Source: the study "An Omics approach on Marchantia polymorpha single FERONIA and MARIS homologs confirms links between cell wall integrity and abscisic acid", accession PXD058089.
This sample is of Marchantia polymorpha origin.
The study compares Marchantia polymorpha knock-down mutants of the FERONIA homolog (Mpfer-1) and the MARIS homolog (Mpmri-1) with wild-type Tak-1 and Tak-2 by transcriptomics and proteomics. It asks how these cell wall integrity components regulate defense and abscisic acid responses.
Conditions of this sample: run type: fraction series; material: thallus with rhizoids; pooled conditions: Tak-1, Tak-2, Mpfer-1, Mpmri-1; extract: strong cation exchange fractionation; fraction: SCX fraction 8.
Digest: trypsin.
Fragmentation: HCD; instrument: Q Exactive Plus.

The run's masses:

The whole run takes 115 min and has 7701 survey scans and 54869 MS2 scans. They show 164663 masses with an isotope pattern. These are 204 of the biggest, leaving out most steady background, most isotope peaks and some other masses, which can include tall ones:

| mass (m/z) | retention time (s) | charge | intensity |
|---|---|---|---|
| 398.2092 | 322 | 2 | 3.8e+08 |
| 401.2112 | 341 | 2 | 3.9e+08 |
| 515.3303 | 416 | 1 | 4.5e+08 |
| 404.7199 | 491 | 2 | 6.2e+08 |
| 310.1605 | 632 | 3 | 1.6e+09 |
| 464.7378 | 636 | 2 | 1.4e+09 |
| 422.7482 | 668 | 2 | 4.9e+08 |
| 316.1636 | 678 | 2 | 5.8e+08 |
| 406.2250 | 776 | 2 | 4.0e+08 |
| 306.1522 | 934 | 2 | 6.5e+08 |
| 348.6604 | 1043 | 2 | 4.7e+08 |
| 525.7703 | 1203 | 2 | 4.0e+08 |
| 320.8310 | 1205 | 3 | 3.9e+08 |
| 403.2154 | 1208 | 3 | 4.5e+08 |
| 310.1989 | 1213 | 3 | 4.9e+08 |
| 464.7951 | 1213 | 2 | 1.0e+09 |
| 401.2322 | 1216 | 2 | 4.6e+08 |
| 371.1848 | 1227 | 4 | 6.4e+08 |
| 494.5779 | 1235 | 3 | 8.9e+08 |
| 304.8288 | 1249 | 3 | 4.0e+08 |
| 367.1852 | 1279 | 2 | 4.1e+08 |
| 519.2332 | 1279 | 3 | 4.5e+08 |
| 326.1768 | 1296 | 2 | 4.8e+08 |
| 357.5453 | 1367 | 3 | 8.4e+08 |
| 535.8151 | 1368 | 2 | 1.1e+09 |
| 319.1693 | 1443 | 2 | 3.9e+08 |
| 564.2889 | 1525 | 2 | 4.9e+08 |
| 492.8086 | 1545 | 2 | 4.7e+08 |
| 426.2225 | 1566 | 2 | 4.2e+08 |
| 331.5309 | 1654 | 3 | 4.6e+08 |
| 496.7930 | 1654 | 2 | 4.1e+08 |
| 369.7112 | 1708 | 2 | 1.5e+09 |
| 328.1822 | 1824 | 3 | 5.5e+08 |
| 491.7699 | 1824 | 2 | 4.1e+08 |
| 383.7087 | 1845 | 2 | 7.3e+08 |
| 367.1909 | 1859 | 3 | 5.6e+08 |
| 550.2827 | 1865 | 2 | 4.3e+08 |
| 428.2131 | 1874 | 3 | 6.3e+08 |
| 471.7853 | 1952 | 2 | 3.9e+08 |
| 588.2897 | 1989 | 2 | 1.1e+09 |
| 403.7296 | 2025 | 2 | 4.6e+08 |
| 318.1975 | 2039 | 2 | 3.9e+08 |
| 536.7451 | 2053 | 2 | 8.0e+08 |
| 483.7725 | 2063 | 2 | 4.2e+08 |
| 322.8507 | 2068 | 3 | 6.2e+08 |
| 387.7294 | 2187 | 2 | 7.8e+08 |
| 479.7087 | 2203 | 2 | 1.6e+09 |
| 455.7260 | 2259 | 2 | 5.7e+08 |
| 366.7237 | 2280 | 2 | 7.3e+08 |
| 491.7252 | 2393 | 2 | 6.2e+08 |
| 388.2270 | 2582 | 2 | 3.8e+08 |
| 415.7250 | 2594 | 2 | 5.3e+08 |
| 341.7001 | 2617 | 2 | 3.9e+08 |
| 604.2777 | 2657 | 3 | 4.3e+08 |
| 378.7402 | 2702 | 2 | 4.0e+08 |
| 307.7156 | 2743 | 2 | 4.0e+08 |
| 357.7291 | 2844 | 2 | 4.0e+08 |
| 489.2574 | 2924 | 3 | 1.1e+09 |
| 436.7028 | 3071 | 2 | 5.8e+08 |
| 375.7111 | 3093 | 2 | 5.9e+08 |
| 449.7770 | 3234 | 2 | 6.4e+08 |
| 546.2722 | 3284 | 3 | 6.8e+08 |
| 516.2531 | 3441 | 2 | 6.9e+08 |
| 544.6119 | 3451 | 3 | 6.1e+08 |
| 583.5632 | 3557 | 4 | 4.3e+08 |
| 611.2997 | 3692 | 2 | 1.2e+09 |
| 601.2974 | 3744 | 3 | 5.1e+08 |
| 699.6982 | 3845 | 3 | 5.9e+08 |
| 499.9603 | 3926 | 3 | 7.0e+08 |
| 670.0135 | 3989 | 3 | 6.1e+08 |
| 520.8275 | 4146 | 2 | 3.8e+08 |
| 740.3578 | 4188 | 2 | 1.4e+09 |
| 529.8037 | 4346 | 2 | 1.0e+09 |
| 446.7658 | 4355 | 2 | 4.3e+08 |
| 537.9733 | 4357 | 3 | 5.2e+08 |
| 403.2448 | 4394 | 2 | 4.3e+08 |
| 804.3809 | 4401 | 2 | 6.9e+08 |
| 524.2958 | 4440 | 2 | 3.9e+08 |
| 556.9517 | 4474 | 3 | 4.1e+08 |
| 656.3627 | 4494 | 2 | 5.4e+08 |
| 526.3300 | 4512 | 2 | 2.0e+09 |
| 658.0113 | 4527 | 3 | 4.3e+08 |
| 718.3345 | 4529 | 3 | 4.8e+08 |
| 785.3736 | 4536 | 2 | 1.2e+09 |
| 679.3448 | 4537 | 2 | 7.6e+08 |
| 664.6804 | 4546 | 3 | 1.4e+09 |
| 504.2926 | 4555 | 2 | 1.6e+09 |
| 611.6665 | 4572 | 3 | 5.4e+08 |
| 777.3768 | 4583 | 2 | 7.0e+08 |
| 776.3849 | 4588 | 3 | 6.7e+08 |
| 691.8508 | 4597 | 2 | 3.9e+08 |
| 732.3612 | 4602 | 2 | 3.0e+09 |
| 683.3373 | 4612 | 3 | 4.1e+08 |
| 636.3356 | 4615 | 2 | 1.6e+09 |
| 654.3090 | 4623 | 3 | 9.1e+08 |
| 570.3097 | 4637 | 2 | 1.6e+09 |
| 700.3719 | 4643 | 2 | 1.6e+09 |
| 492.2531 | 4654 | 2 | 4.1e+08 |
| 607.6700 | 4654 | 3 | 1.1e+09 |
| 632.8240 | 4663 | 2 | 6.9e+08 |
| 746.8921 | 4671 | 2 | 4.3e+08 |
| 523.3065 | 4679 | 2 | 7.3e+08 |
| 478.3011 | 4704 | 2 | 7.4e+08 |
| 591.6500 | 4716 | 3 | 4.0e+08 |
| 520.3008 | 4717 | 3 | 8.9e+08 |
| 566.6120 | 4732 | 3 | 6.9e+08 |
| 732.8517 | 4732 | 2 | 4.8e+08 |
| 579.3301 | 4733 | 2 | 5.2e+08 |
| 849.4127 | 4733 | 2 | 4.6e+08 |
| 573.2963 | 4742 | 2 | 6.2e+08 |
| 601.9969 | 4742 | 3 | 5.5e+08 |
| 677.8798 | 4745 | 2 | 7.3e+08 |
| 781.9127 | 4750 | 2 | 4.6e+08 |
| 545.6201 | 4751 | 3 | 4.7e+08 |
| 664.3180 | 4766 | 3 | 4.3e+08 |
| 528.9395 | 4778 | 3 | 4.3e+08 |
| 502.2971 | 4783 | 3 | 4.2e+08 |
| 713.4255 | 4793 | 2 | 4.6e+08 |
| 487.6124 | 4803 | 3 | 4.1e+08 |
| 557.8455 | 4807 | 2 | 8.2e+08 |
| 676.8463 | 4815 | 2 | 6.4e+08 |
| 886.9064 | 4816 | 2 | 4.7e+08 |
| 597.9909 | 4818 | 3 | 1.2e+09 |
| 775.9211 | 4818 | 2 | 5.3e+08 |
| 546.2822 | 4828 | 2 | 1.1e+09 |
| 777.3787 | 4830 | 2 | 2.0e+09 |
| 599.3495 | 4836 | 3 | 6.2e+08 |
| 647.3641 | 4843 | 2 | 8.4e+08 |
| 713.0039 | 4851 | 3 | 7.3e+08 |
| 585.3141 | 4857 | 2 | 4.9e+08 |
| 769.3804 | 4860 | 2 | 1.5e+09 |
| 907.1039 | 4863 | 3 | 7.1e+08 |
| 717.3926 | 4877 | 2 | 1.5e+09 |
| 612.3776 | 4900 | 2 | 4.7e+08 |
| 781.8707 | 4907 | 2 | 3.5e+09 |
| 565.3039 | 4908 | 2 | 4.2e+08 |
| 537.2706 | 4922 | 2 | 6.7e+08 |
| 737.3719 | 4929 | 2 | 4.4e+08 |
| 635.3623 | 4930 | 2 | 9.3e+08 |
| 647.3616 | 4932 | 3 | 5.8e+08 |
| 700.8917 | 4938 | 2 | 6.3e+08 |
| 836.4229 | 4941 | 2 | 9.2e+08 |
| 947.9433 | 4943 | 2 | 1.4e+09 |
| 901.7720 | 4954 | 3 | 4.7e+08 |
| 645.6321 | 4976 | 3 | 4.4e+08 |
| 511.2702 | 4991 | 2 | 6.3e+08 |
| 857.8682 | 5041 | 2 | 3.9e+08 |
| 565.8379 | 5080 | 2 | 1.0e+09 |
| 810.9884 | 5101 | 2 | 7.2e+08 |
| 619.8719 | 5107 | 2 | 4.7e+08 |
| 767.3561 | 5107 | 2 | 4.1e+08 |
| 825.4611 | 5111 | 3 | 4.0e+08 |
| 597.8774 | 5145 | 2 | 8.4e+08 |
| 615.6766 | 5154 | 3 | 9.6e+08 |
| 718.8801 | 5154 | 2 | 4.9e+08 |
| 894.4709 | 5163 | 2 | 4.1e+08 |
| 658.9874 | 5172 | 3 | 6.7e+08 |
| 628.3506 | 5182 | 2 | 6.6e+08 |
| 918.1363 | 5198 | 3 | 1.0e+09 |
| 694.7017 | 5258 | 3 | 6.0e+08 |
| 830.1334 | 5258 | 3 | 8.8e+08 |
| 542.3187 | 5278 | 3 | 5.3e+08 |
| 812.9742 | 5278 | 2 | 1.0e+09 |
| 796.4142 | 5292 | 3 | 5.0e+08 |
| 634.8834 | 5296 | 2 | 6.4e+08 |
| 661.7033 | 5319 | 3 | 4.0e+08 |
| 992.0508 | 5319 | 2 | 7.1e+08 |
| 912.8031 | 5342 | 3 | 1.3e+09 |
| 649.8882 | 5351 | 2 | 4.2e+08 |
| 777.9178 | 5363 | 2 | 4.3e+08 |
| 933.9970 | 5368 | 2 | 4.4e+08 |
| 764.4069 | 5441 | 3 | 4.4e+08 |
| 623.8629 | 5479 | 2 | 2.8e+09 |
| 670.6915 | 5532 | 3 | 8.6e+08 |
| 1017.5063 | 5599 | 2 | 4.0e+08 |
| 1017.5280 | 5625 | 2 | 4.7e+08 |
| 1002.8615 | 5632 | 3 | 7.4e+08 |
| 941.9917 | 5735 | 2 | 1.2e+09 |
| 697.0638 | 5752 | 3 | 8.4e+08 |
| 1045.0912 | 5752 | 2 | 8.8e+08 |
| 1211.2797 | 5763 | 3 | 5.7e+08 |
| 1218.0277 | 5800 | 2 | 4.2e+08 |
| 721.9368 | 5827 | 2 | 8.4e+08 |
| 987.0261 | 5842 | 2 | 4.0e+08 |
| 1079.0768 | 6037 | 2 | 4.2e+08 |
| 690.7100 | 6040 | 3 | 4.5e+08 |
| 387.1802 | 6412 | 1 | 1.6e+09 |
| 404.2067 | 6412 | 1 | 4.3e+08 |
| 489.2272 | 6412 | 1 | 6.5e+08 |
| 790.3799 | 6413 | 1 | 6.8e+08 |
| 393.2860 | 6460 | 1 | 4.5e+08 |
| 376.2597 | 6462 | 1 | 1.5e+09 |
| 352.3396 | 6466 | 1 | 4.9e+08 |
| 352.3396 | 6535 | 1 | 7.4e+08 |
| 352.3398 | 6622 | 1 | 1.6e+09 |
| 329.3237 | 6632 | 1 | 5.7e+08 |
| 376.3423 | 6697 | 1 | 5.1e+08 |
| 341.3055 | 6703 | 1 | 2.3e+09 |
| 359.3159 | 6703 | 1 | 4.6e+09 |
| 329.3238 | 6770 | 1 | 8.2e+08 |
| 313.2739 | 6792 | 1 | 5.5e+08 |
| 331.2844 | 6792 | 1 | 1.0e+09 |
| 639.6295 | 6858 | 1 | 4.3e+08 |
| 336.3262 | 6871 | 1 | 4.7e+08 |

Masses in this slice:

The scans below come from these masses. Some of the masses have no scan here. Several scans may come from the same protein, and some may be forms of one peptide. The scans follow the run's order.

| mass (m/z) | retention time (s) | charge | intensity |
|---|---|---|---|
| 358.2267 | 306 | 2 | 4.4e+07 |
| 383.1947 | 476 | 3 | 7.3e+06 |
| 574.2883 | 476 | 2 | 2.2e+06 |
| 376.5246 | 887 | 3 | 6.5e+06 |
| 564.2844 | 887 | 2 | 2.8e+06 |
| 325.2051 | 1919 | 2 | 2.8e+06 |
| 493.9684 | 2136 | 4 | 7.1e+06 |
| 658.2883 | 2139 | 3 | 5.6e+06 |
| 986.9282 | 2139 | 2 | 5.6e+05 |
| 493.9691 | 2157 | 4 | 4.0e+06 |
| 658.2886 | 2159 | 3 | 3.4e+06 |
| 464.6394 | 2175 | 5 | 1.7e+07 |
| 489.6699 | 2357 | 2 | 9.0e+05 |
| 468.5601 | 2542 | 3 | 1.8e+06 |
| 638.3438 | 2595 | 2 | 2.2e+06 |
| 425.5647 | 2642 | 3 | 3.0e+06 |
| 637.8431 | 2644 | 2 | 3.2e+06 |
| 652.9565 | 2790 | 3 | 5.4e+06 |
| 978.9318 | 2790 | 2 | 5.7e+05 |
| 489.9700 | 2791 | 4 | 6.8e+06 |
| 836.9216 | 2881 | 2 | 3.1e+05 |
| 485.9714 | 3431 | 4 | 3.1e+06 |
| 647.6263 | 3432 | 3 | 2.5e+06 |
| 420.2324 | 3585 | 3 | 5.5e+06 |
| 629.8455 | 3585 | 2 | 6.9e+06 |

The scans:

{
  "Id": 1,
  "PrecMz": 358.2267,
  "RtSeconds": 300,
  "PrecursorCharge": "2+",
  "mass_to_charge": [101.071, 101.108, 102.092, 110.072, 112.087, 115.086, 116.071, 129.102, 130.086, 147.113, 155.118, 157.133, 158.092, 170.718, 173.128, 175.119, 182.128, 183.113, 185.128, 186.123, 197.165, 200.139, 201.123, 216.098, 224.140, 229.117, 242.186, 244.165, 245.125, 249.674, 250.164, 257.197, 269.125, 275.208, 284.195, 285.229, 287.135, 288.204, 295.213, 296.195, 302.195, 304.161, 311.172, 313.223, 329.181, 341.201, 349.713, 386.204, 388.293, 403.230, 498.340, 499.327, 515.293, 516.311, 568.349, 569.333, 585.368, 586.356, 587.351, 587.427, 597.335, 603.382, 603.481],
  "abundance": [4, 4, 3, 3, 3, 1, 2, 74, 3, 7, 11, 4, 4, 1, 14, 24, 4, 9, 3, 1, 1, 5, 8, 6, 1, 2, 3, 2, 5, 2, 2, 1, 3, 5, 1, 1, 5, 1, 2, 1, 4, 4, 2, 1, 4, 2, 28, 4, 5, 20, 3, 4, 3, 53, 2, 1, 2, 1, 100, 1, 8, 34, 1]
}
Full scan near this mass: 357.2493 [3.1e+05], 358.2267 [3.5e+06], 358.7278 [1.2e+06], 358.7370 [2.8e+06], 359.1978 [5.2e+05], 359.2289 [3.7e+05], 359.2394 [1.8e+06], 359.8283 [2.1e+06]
Hits:
1. KAGPSKK, 35%
Source protein: Pentacotripeptide-repeat region of PRORP domain-containing protein (AXG93_872s1090, A0A176VJT3), if the peptide is right
Labelled peaks: 147.113 (y1), 275.208 (y2), 516.311 (y5), 587.351 (y6), 200.139 (b2), 129.102 (y1-H2O), 130.086 (y1-NH3), 257.197 (y2-H2O), 182.128 (b2-H2O), 183.113 (b2-NH3), 101.108 (a1), 349.713 (precursor-NH3++)

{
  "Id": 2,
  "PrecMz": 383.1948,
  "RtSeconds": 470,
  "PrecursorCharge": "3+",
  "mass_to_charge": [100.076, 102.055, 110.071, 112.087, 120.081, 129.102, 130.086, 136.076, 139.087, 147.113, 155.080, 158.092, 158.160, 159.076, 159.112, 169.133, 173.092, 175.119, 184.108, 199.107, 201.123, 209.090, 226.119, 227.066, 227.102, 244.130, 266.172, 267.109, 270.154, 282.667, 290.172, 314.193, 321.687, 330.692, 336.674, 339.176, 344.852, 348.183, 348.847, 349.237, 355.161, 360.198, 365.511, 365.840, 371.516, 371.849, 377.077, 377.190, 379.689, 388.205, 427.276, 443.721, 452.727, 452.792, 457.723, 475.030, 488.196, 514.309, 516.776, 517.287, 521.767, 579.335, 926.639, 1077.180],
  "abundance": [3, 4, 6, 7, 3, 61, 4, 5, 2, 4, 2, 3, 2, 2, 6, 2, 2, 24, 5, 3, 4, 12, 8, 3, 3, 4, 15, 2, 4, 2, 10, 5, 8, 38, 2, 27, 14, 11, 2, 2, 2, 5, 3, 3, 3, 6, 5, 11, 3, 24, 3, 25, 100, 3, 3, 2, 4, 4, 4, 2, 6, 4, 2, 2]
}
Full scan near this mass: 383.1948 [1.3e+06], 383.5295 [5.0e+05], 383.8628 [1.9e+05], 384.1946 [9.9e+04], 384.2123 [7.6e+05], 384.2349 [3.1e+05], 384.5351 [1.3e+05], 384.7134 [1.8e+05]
Hits:
1. DKEDESLRR, 99%
Source protein: Rho GDP-dissociation inhibitor 1 (MARPO_0021s0134, A0A2R6XDU2)
Labelled peaks: 175.119 (y1), 266.172 (y4++), 330.692 (y5++), 388.205 (y6++), 452.727 (y7++), 516.776 (y8++), 344.852 (y8+++), 244.130 (b2), 488.196 (b4), 158.092 (y1-NH3), 314.193 (y2-NH3), 427.276 (y3-NH3), 514.309 (y4-NH3), 321.687 (y5-H2O++), 379.689 (y6-NH3++), 443.721 (y7-H2O++), 226.119 (b2-H2O), 227.102 (b2-NH3), 355.161 (b3-H2O), 377.190 (precursor-H2O+++), 201.123 (int(SL)), 102.055 (imm. E), 112.087 (imm. R-NH3)

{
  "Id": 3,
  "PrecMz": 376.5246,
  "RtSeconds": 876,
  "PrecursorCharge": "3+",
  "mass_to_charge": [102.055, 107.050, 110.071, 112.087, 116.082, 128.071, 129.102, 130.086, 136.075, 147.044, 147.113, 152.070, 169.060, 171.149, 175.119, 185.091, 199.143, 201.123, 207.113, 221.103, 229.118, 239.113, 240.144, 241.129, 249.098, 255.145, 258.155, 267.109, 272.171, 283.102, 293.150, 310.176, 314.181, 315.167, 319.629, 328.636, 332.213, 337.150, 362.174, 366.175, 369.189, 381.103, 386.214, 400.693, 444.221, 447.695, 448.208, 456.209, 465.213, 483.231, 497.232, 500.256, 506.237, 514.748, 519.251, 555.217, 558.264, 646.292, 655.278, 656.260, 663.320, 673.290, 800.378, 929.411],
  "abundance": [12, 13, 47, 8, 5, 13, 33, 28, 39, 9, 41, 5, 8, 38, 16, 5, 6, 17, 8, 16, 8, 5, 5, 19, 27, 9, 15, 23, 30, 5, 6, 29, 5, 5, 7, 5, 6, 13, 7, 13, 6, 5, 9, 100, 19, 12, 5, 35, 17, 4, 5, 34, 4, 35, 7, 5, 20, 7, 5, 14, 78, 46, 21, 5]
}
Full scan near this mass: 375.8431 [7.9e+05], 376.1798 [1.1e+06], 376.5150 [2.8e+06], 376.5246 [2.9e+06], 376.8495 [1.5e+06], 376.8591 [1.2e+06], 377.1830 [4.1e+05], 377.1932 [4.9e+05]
Hits:
1. VVEHYNNPR, 99%
Source protein: Iron-sulfur cluster assembly protein (AXG93_4009s1160, A0A176W4R6)
Labelled peaks: 175.119 (y1), 272.171 (y2), 386.214 (y3), 500.256 (y4), 663.320 (y5), 800.378 (y6), 400.693 (y6++), 465.213 (y7++), 514.748 (y8++), 199.143 (b2), 255.145 (y2-NH3), 369.189 (y3-NH3), 483.231 (y4-NH3), 646.292 (y5-NH3), 456.209 (y7-H2O++), 506.237 (y8-NH3++), 310.176 (b3-H2O), 171.149 (a2), 201.123 (int(VE-CO)), 229.118 (int(VE)), 239.113 (int(EH-CO)), 249.098 (int(EH-H2O)), 267.109 (int(EH)), 366.175 (int(VEH)), 102.055 (imm. E), 110.071 (imm. H), 112.087 (imm. R-NH3), 136.075 (imm. Y)

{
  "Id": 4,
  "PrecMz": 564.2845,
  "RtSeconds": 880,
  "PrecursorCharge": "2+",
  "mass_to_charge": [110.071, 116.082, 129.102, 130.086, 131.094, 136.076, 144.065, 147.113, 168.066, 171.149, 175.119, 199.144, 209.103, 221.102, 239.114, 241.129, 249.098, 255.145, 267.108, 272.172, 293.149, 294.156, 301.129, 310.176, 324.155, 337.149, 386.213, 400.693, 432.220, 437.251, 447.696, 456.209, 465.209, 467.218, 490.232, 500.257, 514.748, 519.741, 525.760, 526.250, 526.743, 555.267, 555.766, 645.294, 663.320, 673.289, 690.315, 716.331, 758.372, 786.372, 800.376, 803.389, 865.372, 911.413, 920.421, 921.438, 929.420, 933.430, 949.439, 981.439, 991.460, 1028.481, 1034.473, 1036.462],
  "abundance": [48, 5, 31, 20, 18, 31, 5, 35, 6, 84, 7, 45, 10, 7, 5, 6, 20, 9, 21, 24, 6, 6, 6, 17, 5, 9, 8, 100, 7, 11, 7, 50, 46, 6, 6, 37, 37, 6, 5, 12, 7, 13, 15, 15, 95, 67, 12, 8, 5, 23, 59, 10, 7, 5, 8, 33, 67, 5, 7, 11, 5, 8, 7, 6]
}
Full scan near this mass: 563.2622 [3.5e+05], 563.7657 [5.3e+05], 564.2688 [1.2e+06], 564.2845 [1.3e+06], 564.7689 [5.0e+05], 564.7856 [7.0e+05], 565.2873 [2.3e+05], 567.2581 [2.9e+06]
Same neutral mass as scan 3, in a different charge state and at about the same time. The peaks in common include that scan's y2, y3, y4, y5, y6, y6++, y7++ and y8++.
Hits:
1. VVEHYNNPR, 99%
Source protein: Iron-sulfur cluster assembly protein (AXG93_4009s1160, A0A176W4R6)
Labelled peaks: 175.119 (y1), 272.172 (y2), 386.213 (y3), 500.257 (y4), 663.320 (y5), 800.376 (y6), 400.693 (y6++), 929.420 (y7), 465.209 (y7++), 1028.481 (y8), 514.748 (y8++), 199.144 (b2), 255.145 (y2-NH3), 911.413 (y7-H2O), 456.209 (y7-H2O++), 310.176 (b3-H2O), 171.149 (a2), 555.766 (precursor-NH3++), 239.114 (int(EH-CO)), 249.098 (int(EH-H2O)), 267.108 (int(EH)), 301.129 (int(HY)), 110.071 (imm. H), 136.076 (imm. Y)

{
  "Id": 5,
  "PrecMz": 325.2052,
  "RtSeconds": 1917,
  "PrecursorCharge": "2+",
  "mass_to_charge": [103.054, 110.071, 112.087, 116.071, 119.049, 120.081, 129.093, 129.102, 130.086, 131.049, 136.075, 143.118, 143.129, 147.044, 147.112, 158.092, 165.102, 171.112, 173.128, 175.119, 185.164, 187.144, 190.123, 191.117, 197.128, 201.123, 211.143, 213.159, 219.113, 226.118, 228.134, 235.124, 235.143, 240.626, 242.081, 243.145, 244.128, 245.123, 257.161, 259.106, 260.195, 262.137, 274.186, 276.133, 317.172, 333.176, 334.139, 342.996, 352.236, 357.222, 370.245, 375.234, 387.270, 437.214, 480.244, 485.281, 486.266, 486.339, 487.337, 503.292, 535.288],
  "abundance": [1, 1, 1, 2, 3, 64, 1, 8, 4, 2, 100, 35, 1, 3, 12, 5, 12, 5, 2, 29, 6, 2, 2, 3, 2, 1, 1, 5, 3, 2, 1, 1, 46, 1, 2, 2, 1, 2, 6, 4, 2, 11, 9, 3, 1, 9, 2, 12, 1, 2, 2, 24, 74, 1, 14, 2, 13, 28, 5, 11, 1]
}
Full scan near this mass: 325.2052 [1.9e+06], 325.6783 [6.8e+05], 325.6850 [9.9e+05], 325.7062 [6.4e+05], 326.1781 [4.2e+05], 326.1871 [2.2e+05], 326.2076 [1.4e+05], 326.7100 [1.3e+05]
Hits: unknown

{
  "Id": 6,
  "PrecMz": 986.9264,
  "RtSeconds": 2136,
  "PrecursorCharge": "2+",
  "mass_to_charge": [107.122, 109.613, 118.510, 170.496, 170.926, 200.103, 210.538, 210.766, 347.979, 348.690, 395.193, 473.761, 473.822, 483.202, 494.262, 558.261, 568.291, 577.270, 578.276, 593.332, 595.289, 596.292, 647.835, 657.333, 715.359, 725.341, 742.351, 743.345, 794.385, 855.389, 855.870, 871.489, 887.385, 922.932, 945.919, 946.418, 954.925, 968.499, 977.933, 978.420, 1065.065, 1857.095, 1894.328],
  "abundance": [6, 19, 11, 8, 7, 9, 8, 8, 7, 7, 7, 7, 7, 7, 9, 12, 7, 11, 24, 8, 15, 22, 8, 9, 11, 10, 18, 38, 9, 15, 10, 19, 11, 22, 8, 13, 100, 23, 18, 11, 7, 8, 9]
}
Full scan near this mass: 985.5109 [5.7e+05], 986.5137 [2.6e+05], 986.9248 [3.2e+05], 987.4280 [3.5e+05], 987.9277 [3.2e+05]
Hits:
1. AQSDNM[Oxidation]SDKWHVYM[Oxidation]TK, 90%
Source protein: Aspartate aminotransferase (Mp_1g17920, A0AAF6ARD4)
Labelled peaks: 395.193 (y3), 558.261 (y4), 657.333 (y5), 794.385 (y6), 887.385 (y14++), 200.103 (b2), 494.262 (y4-CH4SO), 593.332 (y5-CH4SO), 855.389 (y14-CH4SO++), 977.933 (precursor-H2O++), 978.420 (precursor-NH3++)

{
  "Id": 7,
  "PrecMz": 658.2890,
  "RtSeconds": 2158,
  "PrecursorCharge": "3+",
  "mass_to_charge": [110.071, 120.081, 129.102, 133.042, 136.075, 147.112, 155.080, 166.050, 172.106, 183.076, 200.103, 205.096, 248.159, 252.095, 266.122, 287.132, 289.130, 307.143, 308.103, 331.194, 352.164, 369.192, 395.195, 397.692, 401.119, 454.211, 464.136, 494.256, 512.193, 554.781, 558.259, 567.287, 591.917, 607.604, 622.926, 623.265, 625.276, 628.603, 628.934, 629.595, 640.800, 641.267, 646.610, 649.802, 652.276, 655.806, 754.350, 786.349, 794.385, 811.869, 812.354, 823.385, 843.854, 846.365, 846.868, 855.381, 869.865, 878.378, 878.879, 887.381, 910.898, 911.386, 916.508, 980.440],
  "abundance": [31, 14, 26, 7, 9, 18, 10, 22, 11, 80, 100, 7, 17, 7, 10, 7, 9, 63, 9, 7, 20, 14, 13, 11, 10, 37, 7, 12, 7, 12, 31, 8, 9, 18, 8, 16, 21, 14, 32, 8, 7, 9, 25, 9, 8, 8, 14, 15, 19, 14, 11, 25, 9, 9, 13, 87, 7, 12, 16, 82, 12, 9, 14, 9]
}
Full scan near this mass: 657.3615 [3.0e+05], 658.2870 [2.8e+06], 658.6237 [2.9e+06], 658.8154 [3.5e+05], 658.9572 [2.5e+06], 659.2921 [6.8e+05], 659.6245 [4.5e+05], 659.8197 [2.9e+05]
The same neutral mass as scan 6, at another charge and at about the same time. Shared peaks include scan 6's b2, y3, y4, y6 and y14++.
Hits:
1. AQSDNM[Oxidation]SDKWHVYM[Oxidation]TK, 99%
Source protein: Aspartate aminotransferase (Mp_1g17920, A0AAF6ARD4)
Labelled peaks: 147.112 (y1), 248.159 (y2), 395.195 (y3), 558.259 (y4), 794.385 (y6), 397.692 (y6++), 554.781 (y8++), 655.806 (y10++), 786.349 (y12++), 843.854 (y13++), 887.381 (y14++), 591.917 (y14+++), 200.103 (b2), 287.132 (b3), 129.102 (y1-H2O), 331.194 (y3-CH4SO), 494.256 (y4-CH4SO), 754.350 (y12-CH4SO++), 811.869 (y13-CH4SO++), 855.381 (y14-CH4SO++), 878.378 (y14-H2O++), 878.879 (y14-NH3++), 183.076 (b2-NH3), 172.106 (a2), 652.276 (precursor-H2O+++), 110.071 (imm. H), 136.075 (imm. Y)

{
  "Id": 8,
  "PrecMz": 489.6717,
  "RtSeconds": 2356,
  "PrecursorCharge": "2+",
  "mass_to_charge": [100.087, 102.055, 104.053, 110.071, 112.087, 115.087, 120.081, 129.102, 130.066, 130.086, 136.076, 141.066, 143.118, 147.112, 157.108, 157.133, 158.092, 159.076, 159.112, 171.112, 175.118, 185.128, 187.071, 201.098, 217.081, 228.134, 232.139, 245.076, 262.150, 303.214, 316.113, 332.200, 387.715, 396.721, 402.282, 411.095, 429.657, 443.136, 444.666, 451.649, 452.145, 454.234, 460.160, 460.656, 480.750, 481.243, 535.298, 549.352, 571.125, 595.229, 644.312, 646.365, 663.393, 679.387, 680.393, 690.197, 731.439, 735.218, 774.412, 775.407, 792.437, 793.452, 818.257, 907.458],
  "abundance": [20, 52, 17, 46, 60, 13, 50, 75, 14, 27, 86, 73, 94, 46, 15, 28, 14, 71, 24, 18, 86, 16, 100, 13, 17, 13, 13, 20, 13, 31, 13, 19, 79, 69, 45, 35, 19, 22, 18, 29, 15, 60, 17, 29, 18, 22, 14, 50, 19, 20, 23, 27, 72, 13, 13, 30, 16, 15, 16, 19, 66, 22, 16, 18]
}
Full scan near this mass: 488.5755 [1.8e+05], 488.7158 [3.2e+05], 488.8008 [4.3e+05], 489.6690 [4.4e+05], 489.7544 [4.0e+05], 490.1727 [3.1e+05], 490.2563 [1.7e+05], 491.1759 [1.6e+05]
Hits: no confident match

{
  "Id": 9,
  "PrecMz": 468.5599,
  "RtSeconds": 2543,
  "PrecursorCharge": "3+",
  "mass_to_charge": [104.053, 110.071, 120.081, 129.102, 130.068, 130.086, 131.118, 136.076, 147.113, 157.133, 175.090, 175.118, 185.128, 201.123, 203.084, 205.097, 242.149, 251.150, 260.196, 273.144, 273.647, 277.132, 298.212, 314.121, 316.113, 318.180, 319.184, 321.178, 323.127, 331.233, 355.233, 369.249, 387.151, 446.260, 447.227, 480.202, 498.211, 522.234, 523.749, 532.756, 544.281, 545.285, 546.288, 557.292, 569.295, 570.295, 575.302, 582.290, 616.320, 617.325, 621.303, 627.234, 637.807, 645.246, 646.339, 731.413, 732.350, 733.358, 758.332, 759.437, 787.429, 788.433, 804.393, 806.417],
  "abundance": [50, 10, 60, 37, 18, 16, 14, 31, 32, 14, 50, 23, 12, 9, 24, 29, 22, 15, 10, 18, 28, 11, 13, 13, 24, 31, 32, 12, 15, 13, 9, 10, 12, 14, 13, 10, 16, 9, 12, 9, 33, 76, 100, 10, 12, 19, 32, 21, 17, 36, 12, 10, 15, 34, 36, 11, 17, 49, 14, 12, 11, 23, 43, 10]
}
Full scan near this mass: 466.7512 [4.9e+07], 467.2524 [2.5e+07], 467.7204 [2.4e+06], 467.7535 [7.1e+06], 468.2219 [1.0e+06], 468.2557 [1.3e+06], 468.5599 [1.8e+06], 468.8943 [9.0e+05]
Hits:
1. LHC[Carbamidomethyl]SM[Oxidation]LAEDAIK, 99%
Source protein: Iron-sulfur cluster assembly protein (AXG93_4009s1160, A0A176W4R6)
Labelled peaks: 147.113 (y1), 260.196 (y2), 331.233 (y3), 446.260 (y4), 575.302 (y5), 646.339 (y6), 251.150 (b2), 498.211 (b4), 645.246 (b5), 323.127 (b5++), 758.332 (b6), 129.102 (y1-H2O), 130.086 (y1-NH3), 557.292 (y5-H2O), 480.202 (b4-H2O), 627.234 (b5-H2O), 314.121 (b5-H2O++), 447.227 (precursor-CH4SO+++), 316.113 (int(AED)), 387.151 (int(AEDA)), 104.053 (imm. M), 110.071 (imm. H)

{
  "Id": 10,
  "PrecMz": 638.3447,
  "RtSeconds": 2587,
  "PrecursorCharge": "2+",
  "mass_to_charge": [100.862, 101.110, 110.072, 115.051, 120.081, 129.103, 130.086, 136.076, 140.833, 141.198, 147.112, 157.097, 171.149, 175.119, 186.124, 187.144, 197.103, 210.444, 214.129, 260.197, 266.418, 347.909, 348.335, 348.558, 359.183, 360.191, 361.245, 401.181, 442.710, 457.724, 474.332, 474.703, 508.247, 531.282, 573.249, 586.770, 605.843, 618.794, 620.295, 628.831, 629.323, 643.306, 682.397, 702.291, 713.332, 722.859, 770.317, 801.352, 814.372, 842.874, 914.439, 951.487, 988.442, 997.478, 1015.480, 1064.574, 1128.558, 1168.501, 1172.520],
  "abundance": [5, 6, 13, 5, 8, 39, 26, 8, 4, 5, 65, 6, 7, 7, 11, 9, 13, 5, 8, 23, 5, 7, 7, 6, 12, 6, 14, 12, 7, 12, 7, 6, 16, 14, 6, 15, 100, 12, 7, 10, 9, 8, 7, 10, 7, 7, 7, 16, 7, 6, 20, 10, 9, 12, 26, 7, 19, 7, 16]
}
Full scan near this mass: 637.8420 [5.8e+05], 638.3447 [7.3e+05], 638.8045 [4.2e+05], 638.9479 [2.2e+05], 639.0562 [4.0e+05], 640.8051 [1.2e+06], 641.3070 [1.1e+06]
Hits:
1. GRPM[Oxidation]DEVLTIK isolated at M+1, 95%
Source protein: Iron-sulfur cluster assembly protein (AXG93_4009s1160, A0A176W4R6)
Labelled peaks: 147.112 (y1), 260.197 (y2), 361.245 (y3), 474.332 (y4), 531.282 (y9++), 214.129 (b2), 573.249 (b5), 702.291 (b6), 801.352 (b7), 401.181 (b7++), 914.439 (b8), 457.724 (b8++), 1015.480 (b9), 508.247 (b9++), 1128.558 (b10), 129.103 (y1-H2O), 130.086 (y1-NH3), 197.103 (b2-NH3), 951.487 (b9-CH4SO), 997.478 (b9-H2O), 1064.574 (b10-CH4SO), 605.843 (precursor-CH4SO++), 628.831 (precursor-H2O++), 629.323 (precursor-NH3++)

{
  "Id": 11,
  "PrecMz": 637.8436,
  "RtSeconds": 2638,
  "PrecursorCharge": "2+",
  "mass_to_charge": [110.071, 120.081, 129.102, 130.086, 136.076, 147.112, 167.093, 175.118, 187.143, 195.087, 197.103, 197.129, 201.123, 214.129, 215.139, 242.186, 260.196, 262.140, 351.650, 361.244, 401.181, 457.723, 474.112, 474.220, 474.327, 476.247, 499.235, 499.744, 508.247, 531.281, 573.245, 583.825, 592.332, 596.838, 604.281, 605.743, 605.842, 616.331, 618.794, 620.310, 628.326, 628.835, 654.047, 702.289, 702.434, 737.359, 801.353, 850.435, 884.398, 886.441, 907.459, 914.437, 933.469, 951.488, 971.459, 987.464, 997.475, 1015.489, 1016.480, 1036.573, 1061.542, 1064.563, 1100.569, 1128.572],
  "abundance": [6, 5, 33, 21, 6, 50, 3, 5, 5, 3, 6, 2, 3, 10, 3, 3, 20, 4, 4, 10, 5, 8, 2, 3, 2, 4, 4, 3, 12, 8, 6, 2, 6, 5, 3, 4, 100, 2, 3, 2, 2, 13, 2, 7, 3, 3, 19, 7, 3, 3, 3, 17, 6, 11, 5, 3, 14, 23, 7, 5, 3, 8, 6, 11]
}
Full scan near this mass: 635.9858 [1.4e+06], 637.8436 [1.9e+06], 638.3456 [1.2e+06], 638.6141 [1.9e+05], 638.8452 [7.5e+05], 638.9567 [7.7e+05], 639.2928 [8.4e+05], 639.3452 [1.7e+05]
Hits:
1. GRPM[Oxidation]DEVLTIK, 99%
Source protein: Iron-sulfur cluster assembly protein (AXG93_4009s1160, A0A176W4R6)
Labelled peaks: 147.112 (y1), 260.196 (y2), 361.244 (y3), 474.327 (y4), 702.434 (y6), 1061.542 (y9), 531.281 (y9++), 214.129 (b2), 573.245 (b5), 702.289 (b6), 351.650 (b6++), 801.353 (b7), 401.181 (b7++), 914.437 (b8), 457.723 (b8++), 1015.489 (b9), 508.247 (b9++), 1128.572 (b10), 129.102 (y1-H2O), 130.086 (y1-NH3), 242.186 (y2-H2O), 197.103 (b2-NH3), 737.359 (b7-CH4SO), 850.435 (b8-CH4SO), 951.488 (b9-CH4SO), 997.475 (b9-H2O), 499.235 (b9-H2O++), 886.441 (a8), 1100.569 (a10), 605.842 (precursor-CH4SO++), 628.835 (precursor-H2O++), 187.143 (int(LT-CO)), 197.129 (int(LT-H2O)), 215.139 (int(LT))

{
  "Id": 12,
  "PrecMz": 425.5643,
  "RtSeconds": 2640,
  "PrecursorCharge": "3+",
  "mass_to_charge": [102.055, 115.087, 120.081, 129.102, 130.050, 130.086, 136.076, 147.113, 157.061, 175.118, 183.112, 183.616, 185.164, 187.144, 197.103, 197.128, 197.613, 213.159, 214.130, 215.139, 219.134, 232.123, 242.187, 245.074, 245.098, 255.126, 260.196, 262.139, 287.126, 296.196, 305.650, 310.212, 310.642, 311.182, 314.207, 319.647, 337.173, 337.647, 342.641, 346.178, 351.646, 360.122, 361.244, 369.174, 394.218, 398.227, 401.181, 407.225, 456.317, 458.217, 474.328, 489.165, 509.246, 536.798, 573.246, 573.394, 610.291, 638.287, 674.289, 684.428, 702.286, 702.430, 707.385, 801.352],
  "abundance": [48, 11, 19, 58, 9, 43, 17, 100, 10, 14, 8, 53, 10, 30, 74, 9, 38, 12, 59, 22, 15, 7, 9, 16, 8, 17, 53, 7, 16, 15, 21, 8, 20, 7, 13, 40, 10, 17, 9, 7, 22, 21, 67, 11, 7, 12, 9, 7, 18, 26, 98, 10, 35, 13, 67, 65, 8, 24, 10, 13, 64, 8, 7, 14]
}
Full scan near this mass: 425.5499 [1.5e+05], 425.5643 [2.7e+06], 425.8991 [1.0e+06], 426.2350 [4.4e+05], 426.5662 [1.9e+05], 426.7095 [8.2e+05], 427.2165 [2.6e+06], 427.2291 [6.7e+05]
Same neutral mass as scan 11, at another charge and at about the same time. Recurring here: that scan's b6, b6++, b7, b7++, y1, y2, y3 and y4.
Hits:
1. GRPM[Oxidation]DEVLTIK, 99%
Source protein: Iron-sulfur cluster assembly protein (AXG93_4009s1160, A0A176W4R6)
Labelled peaks: 147.113 (y1), 260.196 (y2), 361.244 (y3), 474.328 (y4), 573.394 (y5), 214.130 (b2), 311.182 (b3), 458.217 (b4), 573.246 (b5), 287.126 (b5++), 702.286 (b6), 351.646 (b6++), 801.352 (b7), 401.181 (b7++), 129.102 (y1-H2O), 130.086 (y1-NH3), 242.187 (y2-H2O), 456.317 (y4-H2O), 684.428 (y6-H2O), 197.103 (b2-NH3), 394.218 (b4-CH4SO), 509.246 (b5-CH4SO), 638.287 (b6-CH4SO), 342.641 (b6-H2O++), 674.289 (a6), 185.164 (int(VL-CO)), 187.144 (int(LT-CO)), 197.128 (int(LT-H2O)), 213.159 (int(VL)), 215.139 (int(LT)), 296.196 (int(VLT-H2O)), 314.207 (int(VLT)), 360.122 (int(PM[Oxidation]D)), 489.165 (int(PM[Oxidation]DE)), 102.055 (imm. E)

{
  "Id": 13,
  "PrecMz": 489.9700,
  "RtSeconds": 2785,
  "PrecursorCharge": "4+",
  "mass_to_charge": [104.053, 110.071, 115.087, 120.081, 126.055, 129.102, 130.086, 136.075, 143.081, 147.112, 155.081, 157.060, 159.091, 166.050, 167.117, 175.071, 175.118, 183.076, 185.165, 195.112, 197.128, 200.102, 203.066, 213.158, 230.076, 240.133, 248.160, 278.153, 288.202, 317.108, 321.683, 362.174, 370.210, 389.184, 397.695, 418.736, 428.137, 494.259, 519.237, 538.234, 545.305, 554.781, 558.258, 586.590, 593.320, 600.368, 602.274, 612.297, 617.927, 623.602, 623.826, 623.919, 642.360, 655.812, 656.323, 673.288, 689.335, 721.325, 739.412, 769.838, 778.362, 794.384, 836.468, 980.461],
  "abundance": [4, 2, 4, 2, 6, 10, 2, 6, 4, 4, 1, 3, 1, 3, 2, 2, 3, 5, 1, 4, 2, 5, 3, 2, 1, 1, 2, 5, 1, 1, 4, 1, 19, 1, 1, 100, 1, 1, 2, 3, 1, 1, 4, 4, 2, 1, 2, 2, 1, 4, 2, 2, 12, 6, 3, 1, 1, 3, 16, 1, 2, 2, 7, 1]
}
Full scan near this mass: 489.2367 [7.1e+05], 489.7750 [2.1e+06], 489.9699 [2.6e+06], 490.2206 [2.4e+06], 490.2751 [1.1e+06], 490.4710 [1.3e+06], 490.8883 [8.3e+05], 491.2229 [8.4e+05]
Relative to scan 6, this peptide measures about 15.99 Da lighter. The peaks in common include scan 6's b2, y4 and y6.
Hits:
1. AQSDNMSDKWHVYM[Oxidation]TK, 99%
Source protein: Aspartate aminotransferase (Mp_1g17920, A0AAF6ARD4)
Labelled peaks: 147.112 (y1), 248.160 (y2), 558.258 (y4), 794.384 (y6), 397.695 (y6++), 980.461 (y7), 554.781 (y8++), 612.297 (y9++), 655.812 (y10++), 721.325 (y11++), 519.237 (y12+++), 586.590 (y14+++), 200.102 (b2), 129.102 (y1-H2O), 130.086 (y1-NH3), 494.259 (y4-CH4SO), 389.184 (y6-NH3++), 689.335 (y11-CH4SO++), 769.838 (y12-NH3++), 183.076 (b2-NH3), 317.108 (int(SDN)), 104.053 (imm. M), 110.071 (imm. H), 136.075 (imm. Y), 159.091 (imm. W)

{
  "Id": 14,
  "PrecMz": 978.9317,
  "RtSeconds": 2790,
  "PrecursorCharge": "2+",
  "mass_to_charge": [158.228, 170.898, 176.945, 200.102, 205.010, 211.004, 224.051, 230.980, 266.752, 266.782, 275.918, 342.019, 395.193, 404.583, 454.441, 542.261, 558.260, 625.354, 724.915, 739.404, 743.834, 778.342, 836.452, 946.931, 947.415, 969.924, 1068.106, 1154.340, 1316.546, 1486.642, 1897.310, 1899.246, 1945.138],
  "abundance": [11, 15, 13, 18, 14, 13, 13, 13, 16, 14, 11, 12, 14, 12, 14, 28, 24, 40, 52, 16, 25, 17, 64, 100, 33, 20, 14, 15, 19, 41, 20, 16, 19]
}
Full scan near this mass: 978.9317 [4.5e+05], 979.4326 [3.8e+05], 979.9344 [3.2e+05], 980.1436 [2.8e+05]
Hits:
1. AQSDNMSDKWHVYM[Oxidation]TK, 45%
2. AQSDNM[Oxidation]SDKWHVYMTK, 40%
Source protein: Aspartate aminotransferase (Mp_1g17920, A0AAF6ARD4)
Labelled peaks for the leading candidate: 395.193 (y3), 558.260 (y4), 778.342 (y12++), 200.102 (b2), 946.931 (precursor-CH4SO++), 969.924 (precursor-H2O++)

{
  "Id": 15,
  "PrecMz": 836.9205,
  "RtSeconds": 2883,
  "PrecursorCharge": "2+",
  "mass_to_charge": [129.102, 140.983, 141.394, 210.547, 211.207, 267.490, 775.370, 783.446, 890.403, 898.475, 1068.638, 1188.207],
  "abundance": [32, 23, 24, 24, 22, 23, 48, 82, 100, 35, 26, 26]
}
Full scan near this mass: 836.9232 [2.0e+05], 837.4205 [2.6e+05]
Hits: no reliable match

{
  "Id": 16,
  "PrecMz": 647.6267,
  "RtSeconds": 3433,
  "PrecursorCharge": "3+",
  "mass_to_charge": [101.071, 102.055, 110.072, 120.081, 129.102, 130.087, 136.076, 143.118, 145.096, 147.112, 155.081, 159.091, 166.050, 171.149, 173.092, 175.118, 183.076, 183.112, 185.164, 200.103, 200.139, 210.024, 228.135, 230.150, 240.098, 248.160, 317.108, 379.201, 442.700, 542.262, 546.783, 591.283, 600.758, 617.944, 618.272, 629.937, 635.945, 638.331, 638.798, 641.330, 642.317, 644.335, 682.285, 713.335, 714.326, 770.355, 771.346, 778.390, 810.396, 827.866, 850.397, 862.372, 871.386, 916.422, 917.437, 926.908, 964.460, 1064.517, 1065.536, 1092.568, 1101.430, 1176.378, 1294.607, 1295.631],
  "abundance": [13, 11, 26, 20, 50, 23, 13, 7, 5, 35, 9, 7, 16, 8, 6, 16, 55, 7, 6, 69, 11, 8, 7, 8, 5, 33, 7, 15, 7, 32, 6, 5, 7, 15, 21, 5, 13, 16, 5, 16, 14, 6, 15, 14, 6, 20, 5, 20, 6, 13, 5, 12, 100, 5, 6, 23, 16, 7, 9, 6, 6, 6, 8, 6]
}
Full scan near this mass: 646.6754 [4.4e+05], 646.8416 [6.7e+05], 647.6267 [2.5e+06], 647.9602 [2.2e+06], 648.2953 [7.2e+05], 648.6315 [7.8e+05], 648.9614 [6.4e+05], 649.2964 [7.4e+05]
Against scan 13, this peptide measures about 15.99 Da lighter. Shared peaks include that scan's b2, y1 and y2. Moved by the same mass, divided by the ion's charge: scan 13's y4 to 542.262, y6 to 778.390, y7 to 964.460, y8++ to 546.783, y11++ to 713.335.
Hits:
1. AQSDNMSDKWHVYMTK, 99%
Source protein: Aspartate aminotransferase (Mp_1g17920, A0AAF6ARD4)
Labelled peaks: 147.112 (y1), 248.160 (y2), 379.201 (y3), 542.262 (y4), 641.330 (y5), 778.390 (y6), 964.460 (y7), 1092.568 (y8), 546.783 (y8++), 713.335 (y11++), 770.355 (y12++), 827.866 (y13++), 871.386 (y14++), 200.103 (b2), 129.102 (y1-H2O), 130.087 (y1-NH3), 230.150 (y2-H2O), 862.372 (y14-H2O++), 926.908 (y15-NH3++), 183.076 (b2-NH3), 317.108 (int(SDN)), 101.071 (imm. Q), 110.072 (imm. H), 136.076 (imm. Y), 159.091 (imm. W)

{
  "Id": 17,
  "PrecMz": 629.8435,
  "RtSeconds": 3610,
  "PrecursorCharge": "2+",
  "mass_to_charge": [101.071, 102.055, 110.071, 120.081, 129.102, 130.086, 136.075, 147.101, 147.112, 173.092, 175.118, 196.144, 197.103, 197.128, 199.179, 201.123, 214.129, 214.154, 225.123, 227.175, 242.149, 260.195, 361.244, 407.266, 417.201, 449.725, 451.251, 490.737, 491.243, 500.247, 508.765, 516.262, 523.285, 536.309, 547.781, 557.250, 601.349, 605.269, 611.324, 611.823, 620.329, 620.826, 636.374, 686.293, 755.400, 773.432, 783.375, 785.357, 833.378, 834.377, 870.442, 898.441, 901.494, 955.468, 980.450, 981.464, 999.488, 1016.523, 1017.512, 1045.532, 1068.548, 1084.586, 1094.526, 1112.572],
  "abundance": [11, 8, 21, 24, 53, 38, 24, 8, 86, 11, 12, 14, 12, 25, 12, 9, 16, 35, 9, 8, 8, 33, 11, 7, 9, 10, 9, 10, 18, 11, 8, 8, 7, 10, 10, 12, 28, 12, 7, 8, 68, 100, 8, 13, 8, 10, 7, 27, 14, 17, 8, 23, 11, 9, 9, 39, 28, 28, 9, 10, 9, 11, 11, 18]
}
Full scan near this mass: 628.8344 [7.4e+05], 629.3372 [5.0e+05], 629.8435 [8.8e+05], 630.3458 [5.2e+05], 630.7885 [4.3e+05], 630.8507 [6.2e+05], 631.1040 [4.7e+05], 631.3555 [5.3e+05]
Compared with scan 12, this peptide measures about 16.00 Da lighter. The peaks in common include scan 12's b2, y1, y2 and y3. Shifted by that mass: that scan's b5 to 557.250, b6 to 686.293, b7 to 785.357.
Hits:
1. GRPMDEVLTIK, 99%
Source protein: Iron-sulfur cluster assembly protein (AXG93_4009s1160, A0A176W4R6)
Labelled peaks: 147.112 (y1), 260.195 (y2), 361.244 (y3), 523.285 (y9++), 214.129 (b2), 557.250 (b5), 686.293 (b6), 785.357 (b7), 898.441 (b8), 449.725 (b8++), 999.488 (b9), 500.247 (b9++), 1112.572 (b10), 129.102 (y1-H2O), 130.086 (y1-NH3), 197.103 (b2-NH3), 491.243 (b9-H2O++), 547.781 (b10-H2O++), 870.442 (a8), 1084.586 (a10), 102.055 (imm. E)

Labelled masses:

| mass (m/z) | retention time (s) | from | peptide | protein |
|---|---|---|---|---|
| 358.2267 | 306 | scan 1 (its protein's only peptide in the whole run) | KAGPSKK (only a guess) | Pentacotripeptide-repeat region of PRORP domain-containing protein (A0A176VJT3), if the peptide is right (rests on one peptide) |
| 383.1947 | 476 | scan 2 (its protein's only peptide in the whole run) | DKEDESLRR | Rho GDP-dissociation inhibitor 1 (A0A2R6XDU2) (rests on one peptide) |
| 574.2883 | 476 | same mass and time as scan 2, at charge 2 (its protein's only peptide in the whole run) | DKEDESLRR | Rho GDP-dissociation inhibitor 1 (A0A2R6XDU2) (rests on one peptide) |
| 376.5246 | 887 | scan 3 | VVEHYNNPR | Iron-sulfur cluster assembly protein (A0A176W4R6) |
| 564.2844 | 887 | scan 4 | VVEHYNNPR | Iron-sulfur cluster assembly protein (A0A176W4R6) |
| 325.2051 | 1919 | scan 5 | unknown | - |
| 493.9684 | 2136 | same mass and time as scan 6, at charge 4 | AQSDNM[Oxidation]SDKWHVYM[Oxidation]TK | Aspartate aminotransferase (A0AAF6ARD4) |
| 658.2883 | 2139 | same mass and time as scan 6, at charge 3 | AQSDNM[Oxidation]SDKWHVYM[Oxidation]TK | Aspartate aminotransferase (A0AAF6ARD4) |
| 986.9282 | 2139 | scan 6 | AQSDNM[Oxidation]SDKWHVYM[Oxidation]TK | Aspartate aminotransferase (A0AAF6ARD4) |
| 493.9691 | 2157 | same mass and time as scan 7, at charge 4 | AQSDNM[Oxidation]SDKWHVYM[Oxidation]TK | Aspartate aminotransferase (A0AAF6ARD4) |
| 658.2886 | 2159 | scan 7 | AQSDNM[Oxidation]SDKWHVYM[Oxidation]TK | Aspartate aminotransferase (A0AAF6ARD4) |
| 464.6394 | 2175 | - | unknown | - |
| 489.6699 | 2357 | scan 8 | unknown | - |
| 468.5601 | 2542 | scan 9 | LHC[Carbamidomethyl]SM[Oxidation]LAEDAIK | Iron-sulfur cluster assembly protein (A0A176W4R6) |
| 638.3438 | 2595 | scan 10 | GRPM[Oxidation]DEVLTIK isolated at M+1 | Iron-sulfur cluster assembly protein (A0A176W4R6) |
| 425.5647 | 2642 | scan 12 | GRPM[Oxidation]DEVLTIK | Iron-sulfur cluster assembly protein (A0A176W4R6) |
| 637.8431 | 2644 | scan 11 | GRPM[Oxidation]DEVLTIK | Iron-sulfur cluster assembly protein (A0A176W4R6) |
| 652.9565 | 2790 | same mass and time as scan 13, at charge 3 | AQSDNMSDKWHVYM[Oxidation]TK | Aspartate aminotransferase (A0AAF6ARD4) |
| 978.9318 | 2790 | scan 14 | AQSDNMSDKWHVYM[Oxidation]TK (site uncertain) | Aspartate aminotransferase (A0AAF6ARD4) |
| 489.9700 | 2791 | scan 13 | AQSDNMSDKWHVYM[Oxidation]TK | Aspartate aminotransferase (A0AAF6ARD4) |
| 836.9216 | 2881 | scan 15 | unknown | - |
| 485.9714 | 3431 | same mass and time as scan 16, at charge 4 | AQSDNMSDKWHVYMTK | Aspartate aminotransferase (A0AAF6ARD4) |
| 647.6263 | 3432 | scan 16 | AQSDNMSDKWHVYMTK | Aspartate aminotransferase (A0AAF6ARD4) |
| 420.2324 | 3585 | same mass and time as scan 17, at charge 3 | GRPMDEVLTIK | Iron-sulfur cluster assembly protein (A0A176W4R6) |
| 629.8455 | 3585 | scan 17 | GRPMDEVLTIK | Iron-sulfur cluster assembly protein (A0A176W4R6) |

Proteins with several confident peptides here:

- Scans 3, 4, 9, 10, 11, 12 and 17: 3 peptides of Iron-sulfur cluster assembly protein (AXG93_4009s1160, A0A176W4R6). These scans cover residues 32-40, 104-114 and 129-140 of its 166 residues.